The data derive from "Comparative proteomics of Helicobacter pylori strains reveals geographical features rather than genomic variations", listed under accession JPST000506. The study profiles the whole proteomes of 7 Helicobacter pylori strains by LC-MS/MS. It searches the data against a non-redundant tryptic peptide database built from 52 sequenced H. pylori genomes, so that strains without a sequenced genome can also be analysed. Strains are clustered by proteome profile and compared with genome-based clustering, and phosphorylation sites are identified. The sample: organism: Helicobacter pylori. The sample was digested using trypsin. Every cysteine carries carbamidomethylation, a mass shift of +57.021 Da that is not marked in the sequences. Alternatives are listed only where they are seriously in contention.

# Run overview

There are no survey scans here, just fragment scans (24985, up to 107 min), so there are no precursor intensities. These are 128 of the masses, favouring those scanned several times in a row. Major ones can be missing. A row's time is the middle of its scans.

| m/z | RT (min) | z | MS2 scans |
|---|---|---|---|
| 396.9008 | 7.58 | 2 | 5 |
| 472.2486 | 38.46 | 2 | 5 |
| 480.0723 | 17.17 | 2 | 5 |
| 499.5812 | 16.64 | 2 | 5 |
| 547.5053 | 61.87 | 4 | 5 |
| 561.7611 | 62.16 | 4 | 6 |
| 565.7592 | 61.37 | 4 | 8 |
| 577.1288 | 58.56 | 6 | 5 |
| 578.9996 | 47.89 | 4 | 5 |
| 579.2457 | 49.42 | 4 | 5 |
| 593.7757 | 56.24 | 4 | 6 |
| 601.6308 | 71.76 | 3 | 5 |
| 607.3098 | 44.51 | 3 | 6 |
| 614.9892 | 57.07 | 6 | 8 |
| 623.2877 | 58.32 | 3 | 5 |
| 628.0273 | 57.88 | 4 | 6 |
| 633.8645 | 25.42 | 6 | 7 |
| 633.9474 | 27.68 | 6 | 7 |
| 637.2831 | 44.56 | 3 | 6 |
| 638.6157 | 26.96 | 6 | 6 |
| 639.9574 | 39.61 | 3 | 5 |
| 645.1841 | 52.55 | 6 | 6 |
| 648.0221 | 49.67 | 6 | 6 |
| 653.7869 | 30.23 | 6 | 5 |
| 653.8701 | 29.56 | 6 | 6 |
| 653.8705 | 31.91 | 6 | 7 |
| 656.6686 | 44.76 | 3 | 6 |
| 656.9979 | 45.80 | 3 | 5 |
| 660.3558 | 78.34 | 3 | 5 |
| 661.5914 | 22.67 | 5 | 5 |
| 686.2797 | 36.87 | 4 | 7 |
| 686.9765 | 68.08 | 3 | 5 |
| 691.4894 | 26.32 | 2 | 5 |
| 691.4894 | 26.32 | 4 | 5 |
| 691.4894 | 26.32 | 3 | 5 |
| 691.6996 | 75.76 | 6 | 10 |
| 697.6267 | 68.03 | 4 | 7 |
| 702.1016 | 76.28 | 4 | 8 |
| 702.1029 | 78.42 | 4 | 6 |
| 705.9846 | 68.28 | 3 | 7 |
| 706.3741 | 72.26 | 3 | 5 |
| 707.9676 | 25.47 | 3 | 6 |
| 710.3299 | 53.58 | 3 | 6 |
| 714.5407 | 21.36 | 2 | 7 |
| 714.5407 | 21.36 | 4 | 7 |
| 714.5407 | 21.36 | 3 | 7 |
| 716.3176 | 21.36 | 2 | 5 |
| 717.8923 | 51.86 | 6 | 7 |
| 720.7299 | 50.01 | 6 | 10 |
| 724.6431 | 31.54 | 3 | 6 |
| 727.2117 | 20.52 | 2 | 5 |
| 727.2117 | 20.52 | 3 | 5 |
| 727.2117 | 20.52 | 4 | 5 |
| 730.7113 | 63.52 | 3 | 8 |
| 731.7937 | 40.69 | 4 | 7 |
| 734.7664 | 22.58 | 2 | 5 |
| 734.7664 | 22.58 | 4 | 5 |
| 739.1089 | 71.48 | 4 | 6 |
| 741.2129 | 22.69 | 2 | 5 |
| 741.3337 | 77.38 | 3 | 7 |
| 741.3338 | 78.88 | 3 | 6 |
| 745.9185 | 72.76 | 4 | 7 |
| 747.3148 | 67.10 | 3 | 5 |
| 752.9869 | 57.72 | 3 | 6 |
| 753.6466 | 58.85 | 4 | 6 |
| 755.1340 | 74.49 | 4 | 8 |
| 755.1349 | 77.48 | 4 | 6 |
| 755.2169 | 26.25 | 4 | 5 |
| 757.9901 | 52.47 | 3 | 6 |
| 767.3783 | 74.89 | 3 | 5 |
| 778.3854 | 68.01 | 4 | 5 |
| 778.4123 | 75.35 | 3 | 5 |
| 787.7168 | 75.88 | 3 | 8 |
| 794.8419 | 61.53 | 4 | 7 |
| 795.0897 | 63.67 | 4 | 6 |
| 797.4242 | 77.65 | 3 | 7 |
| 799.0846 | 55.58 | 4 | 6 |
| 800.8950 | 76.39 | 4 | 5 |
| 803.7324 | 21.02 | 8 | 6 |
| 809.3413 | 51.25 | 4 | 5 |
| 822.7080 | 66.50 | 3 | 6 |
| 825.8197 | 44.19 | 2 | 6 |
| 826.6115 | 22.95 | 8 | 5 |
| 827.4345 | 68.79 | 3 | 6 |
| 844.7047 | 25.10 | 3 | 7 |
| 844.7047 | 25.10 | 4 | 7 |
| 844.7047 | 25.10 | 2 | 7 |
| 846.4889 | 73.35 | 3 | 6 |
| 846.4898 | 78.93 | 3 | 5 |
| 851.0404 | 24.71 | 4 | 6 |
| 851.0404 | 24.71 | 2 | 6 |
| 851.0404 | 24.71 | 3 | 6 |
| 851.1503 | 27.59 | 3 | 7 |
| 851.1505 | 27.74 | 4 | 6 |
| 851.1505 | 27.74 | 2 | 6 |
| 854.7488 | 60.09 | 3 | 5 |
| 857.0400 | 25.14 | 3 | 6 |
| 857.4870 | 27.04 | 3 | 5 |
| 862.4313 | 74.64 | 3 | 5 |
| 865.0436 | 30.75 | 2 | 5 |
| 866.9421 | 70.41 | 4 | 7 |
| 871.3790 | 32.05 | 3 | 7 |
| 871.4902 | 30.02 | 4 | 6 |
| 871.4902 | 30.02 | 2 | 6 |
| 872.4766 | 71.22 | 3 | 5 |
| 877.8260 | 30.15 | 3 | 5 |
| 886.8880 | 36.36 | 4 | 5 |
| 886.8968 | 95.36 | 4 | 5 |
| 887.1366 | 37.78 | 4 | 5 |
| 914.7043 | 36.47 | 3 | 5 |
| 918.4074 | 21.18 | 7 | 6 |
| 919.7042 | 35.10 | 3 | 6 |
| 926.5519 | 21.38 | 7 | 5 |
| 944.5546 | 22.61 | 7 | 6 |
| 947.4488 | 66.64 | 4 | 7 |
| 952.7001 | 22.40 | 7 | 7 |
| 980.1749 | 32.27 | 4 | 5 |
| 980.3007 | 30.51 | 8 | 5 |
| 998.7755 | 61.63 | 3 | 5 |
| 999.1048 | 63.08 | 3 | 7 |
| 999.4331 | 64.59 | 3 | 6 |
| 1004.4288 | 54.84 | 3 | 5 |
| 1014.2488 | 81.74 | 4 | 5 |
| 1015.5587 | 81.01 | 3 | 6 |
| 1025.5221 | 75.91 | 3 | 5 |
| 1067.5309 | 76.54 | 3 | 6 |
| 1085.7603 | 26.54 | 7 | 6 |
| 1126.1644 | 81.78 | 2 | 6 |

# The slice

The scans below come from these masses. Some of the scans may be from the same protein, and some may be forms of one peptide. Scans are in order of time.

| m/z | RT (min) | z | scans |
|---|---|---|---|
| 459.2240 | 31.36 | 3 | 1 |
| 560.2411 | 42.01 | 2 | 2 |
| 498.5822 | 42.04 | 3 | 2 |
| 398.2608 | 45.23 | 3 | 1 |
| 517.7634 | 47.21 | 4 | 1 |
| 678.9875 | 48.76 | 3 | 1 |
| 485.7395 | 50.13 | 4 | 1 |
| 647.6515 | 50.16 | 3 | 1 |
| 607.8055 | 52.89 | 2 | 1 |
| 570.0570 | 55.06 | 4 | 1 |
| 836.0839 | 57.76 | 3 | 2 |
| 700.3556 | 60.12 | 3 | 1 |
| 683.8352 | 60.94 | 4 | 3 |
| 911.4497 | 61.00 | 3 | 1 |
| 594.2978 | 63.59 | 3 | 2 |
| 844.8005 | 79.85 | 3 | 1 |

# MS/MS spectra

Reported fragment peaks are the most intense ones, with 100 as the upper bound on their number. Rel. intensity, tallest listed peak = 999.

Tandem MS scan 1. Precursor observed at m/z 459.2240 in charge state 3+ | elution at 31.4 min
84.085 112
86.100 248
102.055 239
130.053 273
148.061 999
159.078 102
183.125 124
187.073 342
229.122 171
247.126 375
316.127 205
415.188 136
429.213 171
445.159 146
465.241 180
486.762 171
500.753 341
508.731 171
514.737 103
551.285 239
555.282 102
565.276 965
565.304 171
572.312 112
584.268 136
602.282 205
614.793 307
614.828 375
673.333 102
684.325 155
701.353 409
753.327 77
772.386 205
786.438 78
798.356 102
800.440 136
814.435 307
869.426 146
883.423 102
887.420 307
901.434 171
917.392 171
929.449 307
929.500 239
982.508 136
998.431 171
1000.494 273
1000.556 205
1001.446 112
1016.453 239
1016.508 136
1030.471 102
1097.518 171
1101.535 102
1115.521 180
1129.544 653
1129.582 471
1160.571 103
Peak identities: 148.06 y1 +E; 247.13 y2 +V; 602.28 b5; 701.35 b6 +V; 814.44 b7 +I; 929.45 b8 +D; 465.24 b8^2; 1000.49 b9 +A; 500.75 b9^2; 1129.54 b10 +E; 565.28 b10^2; 130.05 y1-18; 229.12 y2-18; 584.27 b5-18; 684.33 b6-17; 786.44 a7; 1101.54 a10; 159.08 internal DA-28; 187.07 internal DA; 415.19 internal DAEV; 445.16 internal DDDV; 102.06 immonium E
Ranking:
1. KKDDDVIDAEVE, high
Source protein: Chaperone protein DnaK (dnaK, P55994)

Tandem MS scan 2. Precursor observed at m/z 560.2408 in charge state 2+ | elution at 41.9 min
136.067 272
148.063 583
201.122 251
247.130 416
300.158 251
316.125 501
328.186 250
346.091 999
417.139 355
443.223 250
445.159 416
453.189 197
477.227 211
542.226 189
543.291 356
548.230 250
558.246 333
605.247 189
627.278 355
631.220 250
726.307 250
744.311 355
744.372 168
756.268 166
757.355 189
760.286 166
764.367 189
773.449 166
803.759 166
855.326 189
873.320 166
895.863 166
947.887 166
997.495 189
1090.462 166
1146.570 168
Relative to scan 1, the neutral mass is about 256.18 Da lighter. Recurring here: scan 1's y1 and y2. Moved by the same mass: that scan's b5 to 346.09 (b3 here), b6 to 445.16 (b4 here), b7 to 558.25 (b5 here), b9 to 744.31 (b7 here).
Peak identities: 148.06 y1 +E; 247.13 y2 +V; 346.09 b3 +DDD; 445.16 b4 +V; 558.25 b5 +I; 744.31 b7 +DA; 726.31 b7-18; 300.16 internal IDA; 328.19 internal DVI; 443.22 internal DDVI
Ranking:
1. DDDVIDAEVE, high
Source protein: Chaperone protein DnaK (dnaK, P55994)

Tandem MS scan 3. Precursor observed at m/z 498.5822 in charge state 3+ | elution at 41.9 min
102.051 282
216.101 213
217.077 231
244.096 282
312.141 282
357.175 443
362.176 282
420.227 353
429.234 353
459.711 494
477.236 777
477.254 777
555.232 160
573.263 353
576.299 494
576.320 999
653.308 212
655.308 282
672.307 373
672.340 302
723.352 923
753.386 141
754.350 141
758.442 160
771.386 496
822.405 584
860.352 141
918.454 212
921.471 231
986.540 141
Peak identities: 420.23 y4; 477.24 y5 +G; 576.32 y6 +V; 723.35 y7 +M[+15.9949]; 362.18 y7^2; 822.41 y8 +V; 921.47 y9 +V; 244.10 b2 +NE; 357.18 b3 +I; 573.26 b5 +SE; 672.31 b6 +V; 771.39 b7 +V; 918.45 b8 +M[+15.9949]; 555.23 b5-18; 655.31 b6-17; 753.39 b7-18; 754.35 b7-17; 216.10 a2; 477.25 precursor-64^3; 217.08 internal SE; 429.23 internal ISEV
Ranking:
1. NEISEVVM[+15.9949]VGGSTR, high
Source protein: Chaperone protein DnaK (dnaK, P55994)

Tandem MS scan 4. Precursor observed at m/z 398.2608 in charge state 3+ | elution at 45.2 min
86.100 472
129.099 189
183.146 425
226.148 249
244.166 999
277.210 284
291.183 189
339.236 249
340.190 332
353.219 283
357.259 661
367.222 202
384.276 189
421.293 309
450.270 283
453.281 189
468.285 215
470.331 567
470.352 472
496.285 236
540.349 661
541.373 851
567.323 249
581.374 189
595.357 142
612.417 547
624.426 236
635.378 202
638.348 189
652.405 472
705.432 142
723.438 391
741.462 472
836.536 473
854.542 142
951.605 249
Peak identities: 244.17 y2 +PK; 357.26 y3 +L; 470.33 y4 +L; 541.37 y5 +A; 612.42 y6 +A; 741.46 y7 +E; 854.54 y8 +L; 951.61 y9 +P; 540.35 y10^2 +K; 339.24 b3 +IKP; 581.37 b5 +LE; 291.18 b5^2; 652.41 b6 +A; 723.44 b7 +A; 836.54 b8 +L; 635.38 b6-17; 705.43 b7-18; 353.22 b7-18^2; 86.10 a1; 340.19 internal PLE; 468.29 internal KPLE; 595.36 internal PLEAAL
Ranking:
1. IKPLEAALLPK, high
Source protein: Lipoprotein (F7218_02550, A0A7K1NZE4)

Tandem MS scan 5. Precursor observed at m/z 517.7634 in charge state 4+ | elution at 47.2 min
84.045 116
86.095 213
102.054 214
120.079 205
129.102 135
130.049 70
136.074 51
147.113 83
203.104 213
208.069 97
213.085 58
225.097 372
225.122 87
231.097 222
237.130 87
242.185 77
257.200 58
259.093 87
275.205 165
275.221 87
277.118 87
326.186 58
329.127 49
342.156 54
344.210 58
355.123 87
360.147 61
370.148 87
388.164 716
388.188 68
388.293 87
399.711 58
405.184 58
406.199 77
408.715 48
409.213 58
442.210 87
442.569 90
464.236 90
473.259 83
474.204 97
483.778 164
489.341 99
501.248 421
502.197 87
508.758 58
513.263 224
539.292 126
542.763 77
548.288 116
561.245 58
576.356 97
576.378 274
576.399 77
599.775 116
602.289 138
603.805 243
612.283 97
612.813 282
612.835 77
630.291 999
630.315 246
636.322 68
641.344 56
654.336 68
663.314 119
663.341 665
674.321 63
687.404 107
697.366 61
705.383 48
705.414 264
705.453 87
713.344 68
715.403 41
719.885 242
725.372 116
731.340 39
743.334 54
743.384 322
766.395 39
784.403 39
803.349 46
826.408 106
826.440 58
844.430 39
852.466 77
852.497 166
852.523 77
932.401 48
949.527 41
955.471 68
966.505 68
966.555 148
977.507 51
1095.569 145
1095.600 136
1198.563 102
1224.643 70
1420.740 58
Peak identities: 147.11 y1 +K; 275.21 y2 +K; 388.29 y3 +I; 489.34 y4 +T; 576.38 y5 +S; 705.41 y6 +E; 852.50 y7 +F; 966.51 y8 +N; 483.78 y8^2; 1095.57 y9 +E; 548.29 y9^2; 1224.64 y10 +E; 612.81 y10^2; 663.34 y11^2 +T; 442.57 y11^3; 719.89 y12^2 +L; 784.40 y13^2 +E; 225.10 b2 +SH; 388.16 b3 +Y; 501.25 b4 +I; 630.29 b5 +E; 743.38 b6 +L; 844.43 b7 +T; 129.10 y1-18; 257.20 y2-18; 687.40 y6-18; 344.21 y6-18^2; 949.53 y8-17; 539.29 y9-18^2; 603.81 y10-18^2; 654.34 y11-18^2; 1420.74 y12-18; 370.15 b3-18; 612.28 b5-18; 725.37 b6-18; 826.41 b7-18; 955.47 b8-18; 542.76 b9-18^2; 1198.56 b10-18; 599.78 b10-18^2; 473.26 a4; 602.29 a5; 513.26 precursor-18^4; 203.10 internal TE-28; 213.09 internal TE-18; 231.10 internal TE; 242.19 internal IK; 259.09 internal EE; 277.12 internal FE; 360.15 internal TEE; 388.19 internal YIE-18; 406.20 internal YIE; 84.05 immonium E-18; 86.10 immonium L/I; 102.05 immonium E; 120.08 immonium F; 136.07 immonium Y
Ranking:
1. SHYIELTEENFESTIKK, high
Source protein: Thioredoxin (trxA, P66928)

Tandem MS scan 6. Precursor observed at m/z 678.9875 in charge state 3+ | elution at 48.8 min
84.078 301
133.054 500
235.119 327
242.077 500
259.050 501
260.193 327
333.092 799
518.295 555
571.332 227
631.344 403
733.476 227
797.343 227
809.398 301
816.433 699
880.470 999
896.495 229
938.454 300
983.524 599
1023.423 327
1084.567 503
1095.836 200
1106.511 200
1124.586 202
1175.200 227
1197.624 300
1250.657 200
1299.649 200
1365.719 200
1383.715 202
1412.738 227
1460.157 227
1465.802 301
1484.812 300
Peak identities: 260.19 y2 +LK; 518.30 y4 +EE; 631.34 y5 +L; 896.50 y7 +QH; 983.52 y8 +S; 1084.57 y9 +T; 1197.62 y10 +I; 1383.72 y12 +GE; 1484.81 y13 +T; 816.43 y14^2 +F; 880.47 y16^2 +GA; 333.09 b3 +DCG; 1365.72 y12-18
Ranking:
1. DCGAFTGEITSQHLEELK, high
Source protein: a variant or close relative of Triosephosphate isomerase (tpiA, Q9ZMN8)

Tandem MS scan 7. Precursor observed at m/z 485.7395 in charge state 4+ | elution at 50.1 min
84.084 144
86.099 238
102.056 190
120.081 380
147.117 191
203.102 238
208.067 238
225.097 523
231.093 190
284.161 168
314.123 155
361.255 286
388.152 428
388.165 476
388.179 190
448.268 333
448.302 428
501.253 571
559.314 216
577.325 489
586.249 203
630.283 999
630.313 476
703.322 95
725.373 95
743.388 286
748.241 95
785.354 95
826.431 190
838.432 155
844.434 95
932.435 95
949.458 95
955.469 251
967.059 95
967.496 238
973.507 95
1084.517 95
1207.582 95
Relative to scan 5, this peptide measures about 128.10 Da lighter. Recurring here: that scan's b2, b3, b4, b5, b6, b7 and y1. Moved by the same mass: scan 5's y4 to 361.26 (y3 here), y6 to 577.33 (y5 here).
Peak identities: 147.12 y1 +K; 361.26 y3 +TI; 448.27 y4 +S; 577.33 y5 +E; 838.43 y7 +NF; 967.50 y8 +E; 225.10 b2 +SH; 388.17 b3 +Y; 501.25 b4 +I; 630.28 b5 +E; 743.39 b6 +L; 844.43 b7 +T; 973.51 b8 +E; 559.31 y5-18; 949.46 y8-18; 725.37 b6-18; 826.43 b7-18; 955.47 b8-18; 1084.52 b9-18; 84.08 immonium K-17; 86.10 immonium L/I; 102.06 immonium E; 120.08 immonium F
Ranking:
1. SHYIELTEENFESTIK, high
Source protein: Thioredoxin (trxA, P66928)

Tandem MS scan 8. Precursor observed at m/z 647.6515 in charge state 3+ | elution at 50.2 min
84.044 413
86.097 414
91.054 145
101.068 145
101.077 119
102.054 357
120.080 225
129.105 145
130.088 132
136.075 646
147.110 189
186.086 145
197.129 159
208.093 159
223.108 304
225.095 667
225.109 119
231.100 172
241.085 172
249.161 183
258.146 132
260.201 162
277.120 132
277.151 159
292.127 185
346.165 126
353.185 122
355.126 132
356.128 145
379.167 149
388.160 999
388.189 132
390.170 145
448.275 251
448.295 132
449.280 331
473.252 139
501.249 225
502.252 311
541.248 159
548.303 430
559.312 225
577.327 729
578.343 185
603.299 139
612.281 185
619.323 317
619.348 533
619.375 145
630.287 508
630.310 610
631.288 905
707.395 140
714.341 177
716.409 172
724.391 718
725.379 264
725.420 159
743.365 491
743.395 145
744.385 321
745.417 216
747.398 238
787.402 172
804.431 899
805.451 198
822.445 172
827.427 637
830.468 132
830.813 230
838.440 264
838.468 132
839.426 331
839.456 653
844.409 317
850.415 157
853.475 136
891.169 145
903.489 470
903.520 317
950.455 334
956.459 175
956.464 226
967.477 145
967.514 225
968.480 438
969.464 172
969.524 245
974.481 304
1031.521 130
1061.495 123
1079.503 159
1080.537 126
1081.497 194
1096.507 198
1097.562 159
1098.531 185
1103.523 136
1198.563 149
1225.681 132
Peak identities: 147.11 y1 +K; 260.20 y2 +I; 448.28 y4 +ST; 577.33 y5 +E; 724.39 y6 +F; 838.44 y7 +N; 967.48 y8 +E; 1096.51 y9 +E; 225.10 b2 +SH; 388.16 b3 +Y; 501.25 b4 +I; 630.29 b5 +E; 743.37 b6 +L; 844.41 b7 +T; 129.11 y1-18; 130.09 y1-17; 559.31 y5-18; 950.46 y8-17; 1079.50 y9-17; 612.28 b5-18; 725.38 b6-18; 1198.56 b10-18; 473.25 a4; 84.04 immonium E-18; 86.10 immonium L/I; 102.05 immonium E; 120.08 immonium F; 136.08 immonium Y; 502.25 b4 iso1; 631.29 b5 iso1; 839.46 y7 iso1; 968.48 y8 iso1
Ranking:
1. SHYIELTEENFESTIK via the M+1 peak, low
2. SHYIELTEEN[+0.9840]FESTIK, low
Either deamidation, or the instrument picked a heavier isotope.
Source protein: Thioredoxin (trxA, P66928)

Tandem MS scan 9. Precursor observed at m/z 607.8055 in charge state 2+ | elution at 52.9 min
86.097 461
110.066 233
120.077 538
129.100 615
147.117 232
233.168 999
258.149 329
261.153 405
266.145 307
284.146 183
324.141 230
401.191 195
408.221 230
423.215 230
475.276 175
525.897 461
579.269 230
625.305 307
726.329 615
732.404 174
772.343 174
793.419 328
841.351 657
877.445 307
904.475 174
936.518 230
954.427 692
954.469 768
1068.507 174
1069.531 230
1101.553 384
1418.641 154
Peak identities: 147.12 y1 +K; 423.22 y3 +FE; 625.31 y5 +SD; 726.33 y6 +T; 841.35 y7 +D; 954.43 y8 +L; 1101.55 y9 +F; 261.15 b2 +LF; 1068.51 b9; 129.10 y1-18; 258.15 y2-18; 233.17 a2; 86.10 immonium L/I
Ranking:
1. LFLDTSDFEK, high
Source protein: Cadmium, zinc and cobalt-transporting ATPase (cadA, Q59465)

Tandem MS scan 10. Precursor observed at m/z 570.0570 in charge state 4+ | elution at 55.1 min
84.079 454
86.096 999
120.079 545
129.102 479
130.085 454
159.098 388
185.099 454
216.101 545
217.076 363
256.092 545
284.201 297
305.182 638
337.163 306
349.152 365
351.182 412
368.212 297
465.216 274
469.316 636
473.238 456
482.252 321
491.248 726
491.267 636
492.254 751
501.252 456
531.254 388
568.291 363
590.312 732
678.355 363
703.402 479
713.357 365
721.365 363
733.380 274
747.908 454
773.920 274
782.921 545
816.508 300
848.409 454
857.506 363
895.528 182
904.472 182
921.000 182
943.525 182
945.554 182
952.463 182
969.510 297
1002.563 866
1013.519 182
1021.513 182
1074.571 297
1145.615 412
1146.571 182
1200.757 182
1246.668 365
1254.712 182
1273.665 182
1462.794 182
Peak identities: 305.18 y3 +SAK; 491.25 y5 +GE; 590.31 y6 +V; 703.40 y7 +L; 816.51 y8 +I; 945.55 y9 +E; 1002.56 y10 +G; 782.92 y15^2; 216.10 b2 +NT; 501.25 b5 +TPS; 713.36 b7 +IV; 129.10 y1-18; 130.09 y1-17; 473.24 y5-18; 773.92 y15-18^2; 1021.51 b20-18^2; 284.20 internal IVA; 492.25 internal FTDK; 84.08 immonium K-17; 86.10 immonium L/I; 120.08 immonium F
Ranking:
1. NTTPSIVAFTDKGEILVGESAK, fairly high
Source protein: Chaperone protein DnaK (dnaK, P55994)

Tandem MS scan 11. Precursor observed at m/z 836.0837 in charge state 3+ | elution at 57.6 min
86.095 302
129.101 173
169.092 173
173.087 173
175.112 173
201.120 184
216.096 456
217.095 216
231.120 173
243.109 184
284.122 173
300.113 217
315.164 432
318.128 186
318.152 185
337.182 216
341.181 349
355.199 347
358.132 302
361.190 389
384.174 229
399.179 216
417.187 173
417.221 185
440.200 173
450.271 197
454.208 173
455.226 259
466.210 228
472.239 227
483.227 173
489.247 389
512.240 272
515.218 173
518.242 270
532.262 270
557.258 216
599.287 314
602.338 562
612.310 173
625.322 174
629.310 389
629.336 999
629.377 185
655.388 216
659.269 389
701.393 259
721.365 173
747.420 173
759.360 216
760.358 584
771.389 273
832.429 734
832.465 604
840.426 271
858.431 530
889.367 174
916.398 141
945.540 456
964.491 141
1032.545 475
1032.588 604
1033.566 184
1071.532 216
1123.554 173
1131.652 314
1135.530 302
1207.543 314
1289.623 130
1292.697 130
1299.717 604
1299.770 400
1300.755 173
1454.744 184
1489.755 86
Peak identities: 361.19 y3 +GER; 489.25 y4 +Q; 602.34 y5 +L; 701.39 y6 +V; 832.43 y7 +M; 945.54 y8 +I; 1032.55 y9 +S; 1131.65 y10 +V; 1299.72 y12 +PA; 771.39 y14^2 +NQ; 216.10 b2 +SQ; 315.16 b3 +V; 721.37 b7; 1207.54 b11; 532.26 b5-17; 355.20 internal PAVS; 86.10 immonium L/I
Ranking:
1. SQVFSTAEDNQPAVSIMVLQGER, high
Source protein: Chaperone protein DnaK (dnaK, P55994)

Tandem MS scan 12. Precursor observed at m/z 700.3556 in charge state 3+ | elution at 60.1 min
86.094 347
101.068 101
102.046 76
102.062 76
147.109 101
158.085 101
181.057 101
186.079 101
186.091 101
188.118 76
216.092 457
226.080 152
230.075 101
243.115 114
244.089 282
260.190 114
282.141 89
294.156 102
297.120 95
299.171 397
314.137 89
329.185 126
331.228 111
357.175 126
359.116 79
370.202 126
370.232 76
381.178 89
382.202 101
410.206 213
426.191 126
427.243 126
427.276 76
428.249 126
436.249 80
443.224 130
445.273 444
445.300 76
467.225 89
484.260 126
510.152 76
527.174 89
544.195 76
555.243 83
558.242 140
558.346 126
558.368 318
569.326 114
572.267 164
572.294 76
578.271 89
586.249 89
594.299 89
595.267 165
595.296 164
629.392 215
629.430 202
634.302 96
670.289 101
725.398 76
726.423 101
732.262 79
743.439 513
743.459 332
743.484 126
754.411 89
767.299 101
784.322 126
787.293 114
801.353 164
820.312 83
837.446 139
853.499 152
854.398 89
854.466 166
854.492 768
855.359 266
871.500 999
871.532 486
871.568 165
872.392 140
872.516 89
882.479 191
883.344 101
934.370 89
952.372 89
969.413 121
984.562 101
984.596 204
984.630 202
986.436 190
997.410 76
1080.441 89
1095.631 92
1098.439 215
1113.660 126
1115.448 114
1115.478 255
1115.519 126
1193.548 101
Peak identities: 147.11 y1 +K; 260.19 y2 +L; 331.23 y3 +A; 445.27 y4 +N; 558.37 y5 +I; 629.39 y6 +A; 743.44 y7 +N; 871.50 y8 +Q; 436.25 y8^2; 984.60 y9 +I; 1113.66 y10 +E; 216.09 b2 +TN; 329.19 b3 +L; 443.22 b4 +N; 572.27 b5 +E; 801.35 b7 +ND; 872.39 b8 +A; 986.44 b9 +N; 1115.45 b10 +E; 428.25 y4-17; 726.42 y7-17; 854.47 y8-17; 1095.63 y10-18; 426.19 b4-17; 555.24 b5-17; 784.32 b7-17; 855.36 b8-17; 969.41 b9-17; 1098.44 b10-17; 186.09 internal AN; 226.08 internal NE-18; 230.08 internal ND; 244.09 internal NE; 299.17 internal NAI; 357.18 internal LNE; 359.12 internal END; 370.20 internal AINA; 86.09 immonium L/I; 101.07 immonium Q
Ranking:
1. TNLNENDANEIQNAINALK, high
Source protein: Chaperone protein DnaK (dnaK, P55994)

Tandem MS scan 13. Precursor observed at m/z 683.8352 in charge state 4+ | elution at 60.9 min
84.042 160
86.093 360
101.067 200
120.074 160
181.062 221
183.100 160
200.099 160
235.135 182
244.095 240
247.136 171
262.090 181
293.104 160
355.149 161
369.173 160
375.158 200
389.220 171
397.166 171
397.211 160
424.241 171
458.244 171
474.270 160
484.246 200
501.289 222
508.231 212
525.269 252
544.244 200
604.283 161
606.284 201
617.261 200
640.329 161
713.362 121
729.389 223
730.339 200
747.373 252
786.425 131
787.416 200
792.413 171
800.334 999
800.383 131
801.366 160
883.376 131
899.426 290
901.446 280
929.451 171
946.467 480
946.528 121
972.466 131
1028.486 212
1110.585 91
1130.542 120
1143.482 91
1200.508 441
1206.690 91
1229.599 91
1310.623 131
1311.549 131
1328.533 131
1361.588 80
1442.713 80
Peak identities: 397.21 y3 +SYK; 525.27 y4 +Q; 800.33 y6 +CD; 899.43 y7 +V; 1143.48 y9 +DE; 1200.51 y10 +G; 1328.53 y11 +Q; 747.37 b7; 946.47 b9 +AQ; 508.23 y4-17; 1311.55 y11-17; 617.26 b6-17; 730.34 b7-17; 800.38 b8-18; 801.37 b8-17; 929.45 b9-17; 1028.49 b10-17; 244.10 internal NE; 389.22 internal FLQ; 474.27 internal QVVF; 84.04 immonium E-18
Ranking:
1. VYANEGIAQVVFLQGDEVCDQSYK, fairly high
Source protein: dCTP deaminase (dcd, A0A496JL16)

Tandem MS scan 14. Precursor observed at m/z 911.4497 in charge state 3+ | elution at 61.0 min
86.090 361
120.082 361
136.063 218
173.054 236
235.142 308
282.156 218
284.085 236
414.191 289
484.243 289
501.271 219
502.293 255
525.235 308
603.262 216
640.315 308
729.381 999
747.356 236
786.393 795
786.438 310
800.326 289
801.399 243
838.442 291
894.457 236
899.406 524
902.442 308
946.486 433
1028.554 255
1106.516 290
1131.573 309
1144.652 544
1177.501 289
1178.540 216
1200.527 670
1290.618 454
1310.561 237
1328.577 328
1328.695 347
Same neutral mass as scan 13, in a different charge state and at about the same time. Recurring here: scan 13's b7, b9, y6, y7 and y10.
Peak identities: 640.32 y5; 800.33 y6 +C; 899.41 y7 +V; 1200.53 y10 +GDE; 1328.58 y11 +Q; 747.36 b7; 946.49 b9 +AQ; 1144.65 b11 +VV; 1310.56 y11-18; 729.38 b7-18; 801.40 b8-17; 1028.55 b10-17; 235.14 a2; 120.08 immonium F
Ranking:
1. VYANEGIAQVVFLQGDEVCDQSYK, fairly high
Source protein: dCTP deaminase (dcd, A0A496JL16)

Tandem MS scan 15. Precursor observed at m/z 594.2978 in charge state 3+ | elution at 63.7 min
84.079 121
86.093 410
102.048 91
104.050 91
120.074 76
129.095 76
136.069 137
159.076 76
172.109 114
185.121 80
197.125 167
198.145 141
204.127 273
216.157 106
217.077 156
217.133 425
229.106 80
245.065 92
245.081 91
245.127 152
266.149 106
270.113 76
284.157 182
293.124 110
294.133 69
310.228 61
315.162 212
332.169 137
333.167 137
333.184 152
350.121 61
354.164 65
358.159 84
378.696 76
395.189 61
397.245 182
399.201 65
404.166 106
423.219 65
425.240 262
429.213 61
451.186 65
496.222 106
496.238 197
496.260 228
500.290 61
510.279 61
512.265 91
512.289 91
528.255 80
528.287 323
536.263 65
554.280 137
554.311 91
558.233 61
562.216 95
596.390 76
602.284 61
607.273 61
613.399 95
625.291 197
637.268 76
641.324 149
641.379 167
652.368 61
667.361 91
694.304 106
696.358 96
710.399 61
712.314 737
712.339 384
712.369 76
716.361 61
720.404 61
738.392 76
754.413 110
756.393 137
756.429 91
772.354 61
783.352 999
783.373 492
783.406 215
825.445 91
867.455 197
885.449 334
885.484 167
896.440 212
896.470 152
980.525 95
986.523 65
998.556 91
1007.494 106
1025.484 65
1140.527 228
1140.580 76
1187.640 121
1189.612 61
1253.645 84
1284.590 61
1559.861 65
Peak identities: 204.13 y2 +GK; 333.18 y3 +E; 496.24 y4 +Y; 625.29 y5 +E; 712.31 y6 +S; 783.35 y7 +A; 896.44 y8 +L; 1025.48 y9 +E; 1140.53 y10 +D; 825.45 y15^2; 245.13 b2 +ML; 332.17 b3 +S; 429.21 b4 +P; 528.29 b5 +V; 641.38 b6 +I; 756.39 b7 +D; 885.45 b8 +E; 998.56 b9 +L; 315.16 y3-18; 607.27 y5-18; 694.30 y6-18; 1007.49 y9-18; 716.36 y13-18^2; 510.28 b5-18; 738.39 b7-18; 867.46 b8-18; 980.53 b9-18; 217.13 a2; 500.29 a5; 159.08 internal AS; 197.13 internal PV; 245.08 internal DE; 266.15 internal SPV-18; 284.16 internal SPV; 358.16 internal IDE; 397.25 internal LSPV; 425.24 internal PVID; 451.19 internal ASEY; 554.28 internal PVIDE; 667.36 internal PVIDEL; 84.08 immonium K-17; 104.05 immonium M
Ranking:
1. MLSPVIDELASEYEGK, high
Source protein: Thioredoxin (trxA, P66928)

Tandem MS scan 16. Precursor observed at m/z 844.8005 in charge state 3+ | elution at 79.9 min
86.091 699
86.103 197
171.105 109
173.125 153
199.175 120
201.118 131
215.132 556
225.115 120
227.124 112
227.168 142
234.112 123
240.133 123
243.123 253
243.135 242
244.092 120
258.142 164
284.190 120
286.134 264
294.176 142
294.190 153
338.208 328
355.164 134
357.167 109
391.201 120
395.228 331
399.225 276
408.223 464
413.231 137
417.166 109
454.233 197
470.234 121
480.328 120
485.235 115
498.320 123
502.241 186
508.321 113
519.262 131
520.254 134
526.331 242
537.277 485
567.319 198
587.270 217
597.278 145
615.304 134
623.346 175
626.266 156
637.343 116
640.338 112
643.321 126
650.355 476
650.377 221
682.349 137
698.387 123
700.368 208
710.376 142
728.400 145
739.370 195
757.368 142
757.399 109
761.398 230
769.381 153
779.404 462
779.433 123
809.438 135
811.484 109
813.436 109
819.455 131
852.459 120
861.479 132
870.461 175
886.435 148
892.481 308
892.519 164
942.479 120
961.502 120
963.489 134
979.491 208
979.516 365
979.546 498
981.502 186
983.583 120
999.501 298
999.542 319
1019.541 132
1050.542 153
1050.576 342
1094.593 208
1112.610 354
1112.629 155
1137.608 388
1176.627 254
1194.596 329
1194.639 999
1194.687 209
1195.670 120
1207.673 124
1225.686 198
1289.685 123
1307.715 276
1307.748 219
Peak identities: 294.18 y2 +FK; 408.22 y3 +N; 537.28 y4 +E; 650.36 y5 +L; 779.40 y6 +E; 892.48 y7 +L; 979.52 y8 +S; 1050.54 y9 +A; 1137.61 y10 +S; 1194.60 y11 +G; 1307.72 y12 +I; 243.14 b2 +EI; 413.23 b4 +LG; 526.33 b5 +I; 728.40 b7 +DS; 942.48 b9 +VD; 999.50 b10 +G; 1112.61 b11 +L; 1225.69 b12 +L; 391.20 y3-17; 519.26 y4-18; 520.25 y4-17; 761.40 y6-18; 961.50 y8-18; 1176.63 y11-18; 1289.69 y12-18; 225.12 b2-18; 338.21 b3-18; 395.23 b4-18; 508.32 b5-18; 623.35 b6-18; 710.38 b7-18; 809.44 b8-18; 981.50 b10-18; 1094.59 b11-18; 1207.67 b12-18; 215.13 a2; 240.13 internal IGS-18; 244.09 internal EN; 258.14 internal IGS; 399.23 internal LGID; 417.17 internal DSVD
Ranking:
1. EILGIDSVDGLLIGSASLELENFK, high
Source protein: Triosephosphate isomerase (tpiA, Q9ZMN8)

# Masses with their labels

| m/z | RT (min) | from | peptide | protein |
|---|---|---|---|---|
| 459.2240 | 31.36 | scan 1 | KKDDDVIDAEVE | dnaK |
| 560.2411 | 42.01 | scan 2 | DDDVIDAEVE | dnaK |
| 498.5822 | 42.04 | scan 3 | NEISEVVM[+15.9949]VGGSTR | dnaK |
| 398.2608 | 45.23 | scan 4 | IKPLEAALLPK | Lipoprotein (A0A7K1NZE4) |
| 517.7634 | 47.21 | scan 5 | SHYIELTEENFESTIKK | trxA |
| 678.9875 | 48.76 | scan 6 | DCGAFTGEITSQHLEELK | a variant or close relative of tpiA |
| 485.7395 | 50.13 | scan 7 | SHYIELTEENFESTIK | trxA |
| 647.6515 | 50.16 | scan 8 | SHYIELTEENFESTIK via the M+1 peak (uncertain) | trxA |
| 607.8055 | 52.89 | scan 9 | LFLDTSDFEK | cadA |
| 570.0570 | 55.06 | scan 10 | NTTPSIVAFTDKGEILVGESAK | dnaK |
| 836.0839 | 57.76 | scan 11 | SQVFSTAEDNQPAVSIMVLQGER | dnaK |
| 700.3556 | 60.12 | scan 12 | TNLNENDANEIQNAINALK | dnaK |
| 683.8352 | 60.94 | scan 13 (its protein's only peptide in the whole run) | VYANEGIAQVVFLQGDEVCDQSYK | dcd (rests on one peptide) |
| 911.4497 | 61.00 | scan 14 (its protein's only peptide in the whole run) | VYANEGIAQVVFLQGDEVCDQSYK | dcd (rests on one peptide) |
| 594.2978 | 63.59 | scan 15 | MLSPVIDELASEYEGK | trxA |
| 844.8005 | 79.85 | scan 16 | EILGIDSVDGLLIGSASLELENFK | tpiA |

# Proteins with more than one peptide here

- Scans 1, 2, 3, 10, 11 and 12: 6 peptides of Chaperone protein DnaK (dnaK, P55994). These scans cover residues 34-55, 326-339, 417-439, 549-567 and 609-620 of its 620 residues.
- Scans 5, 7, 8 and 15: 3 peptides of Thioredoxin (trxA, P66928). These scans cover residues 2-18 and 35-50 of its 106 residues.
- Scans 6 and 16: 2 peptides of Triosephosphate isomerase (tpiA, Q9ZMN8) or of its close relatives.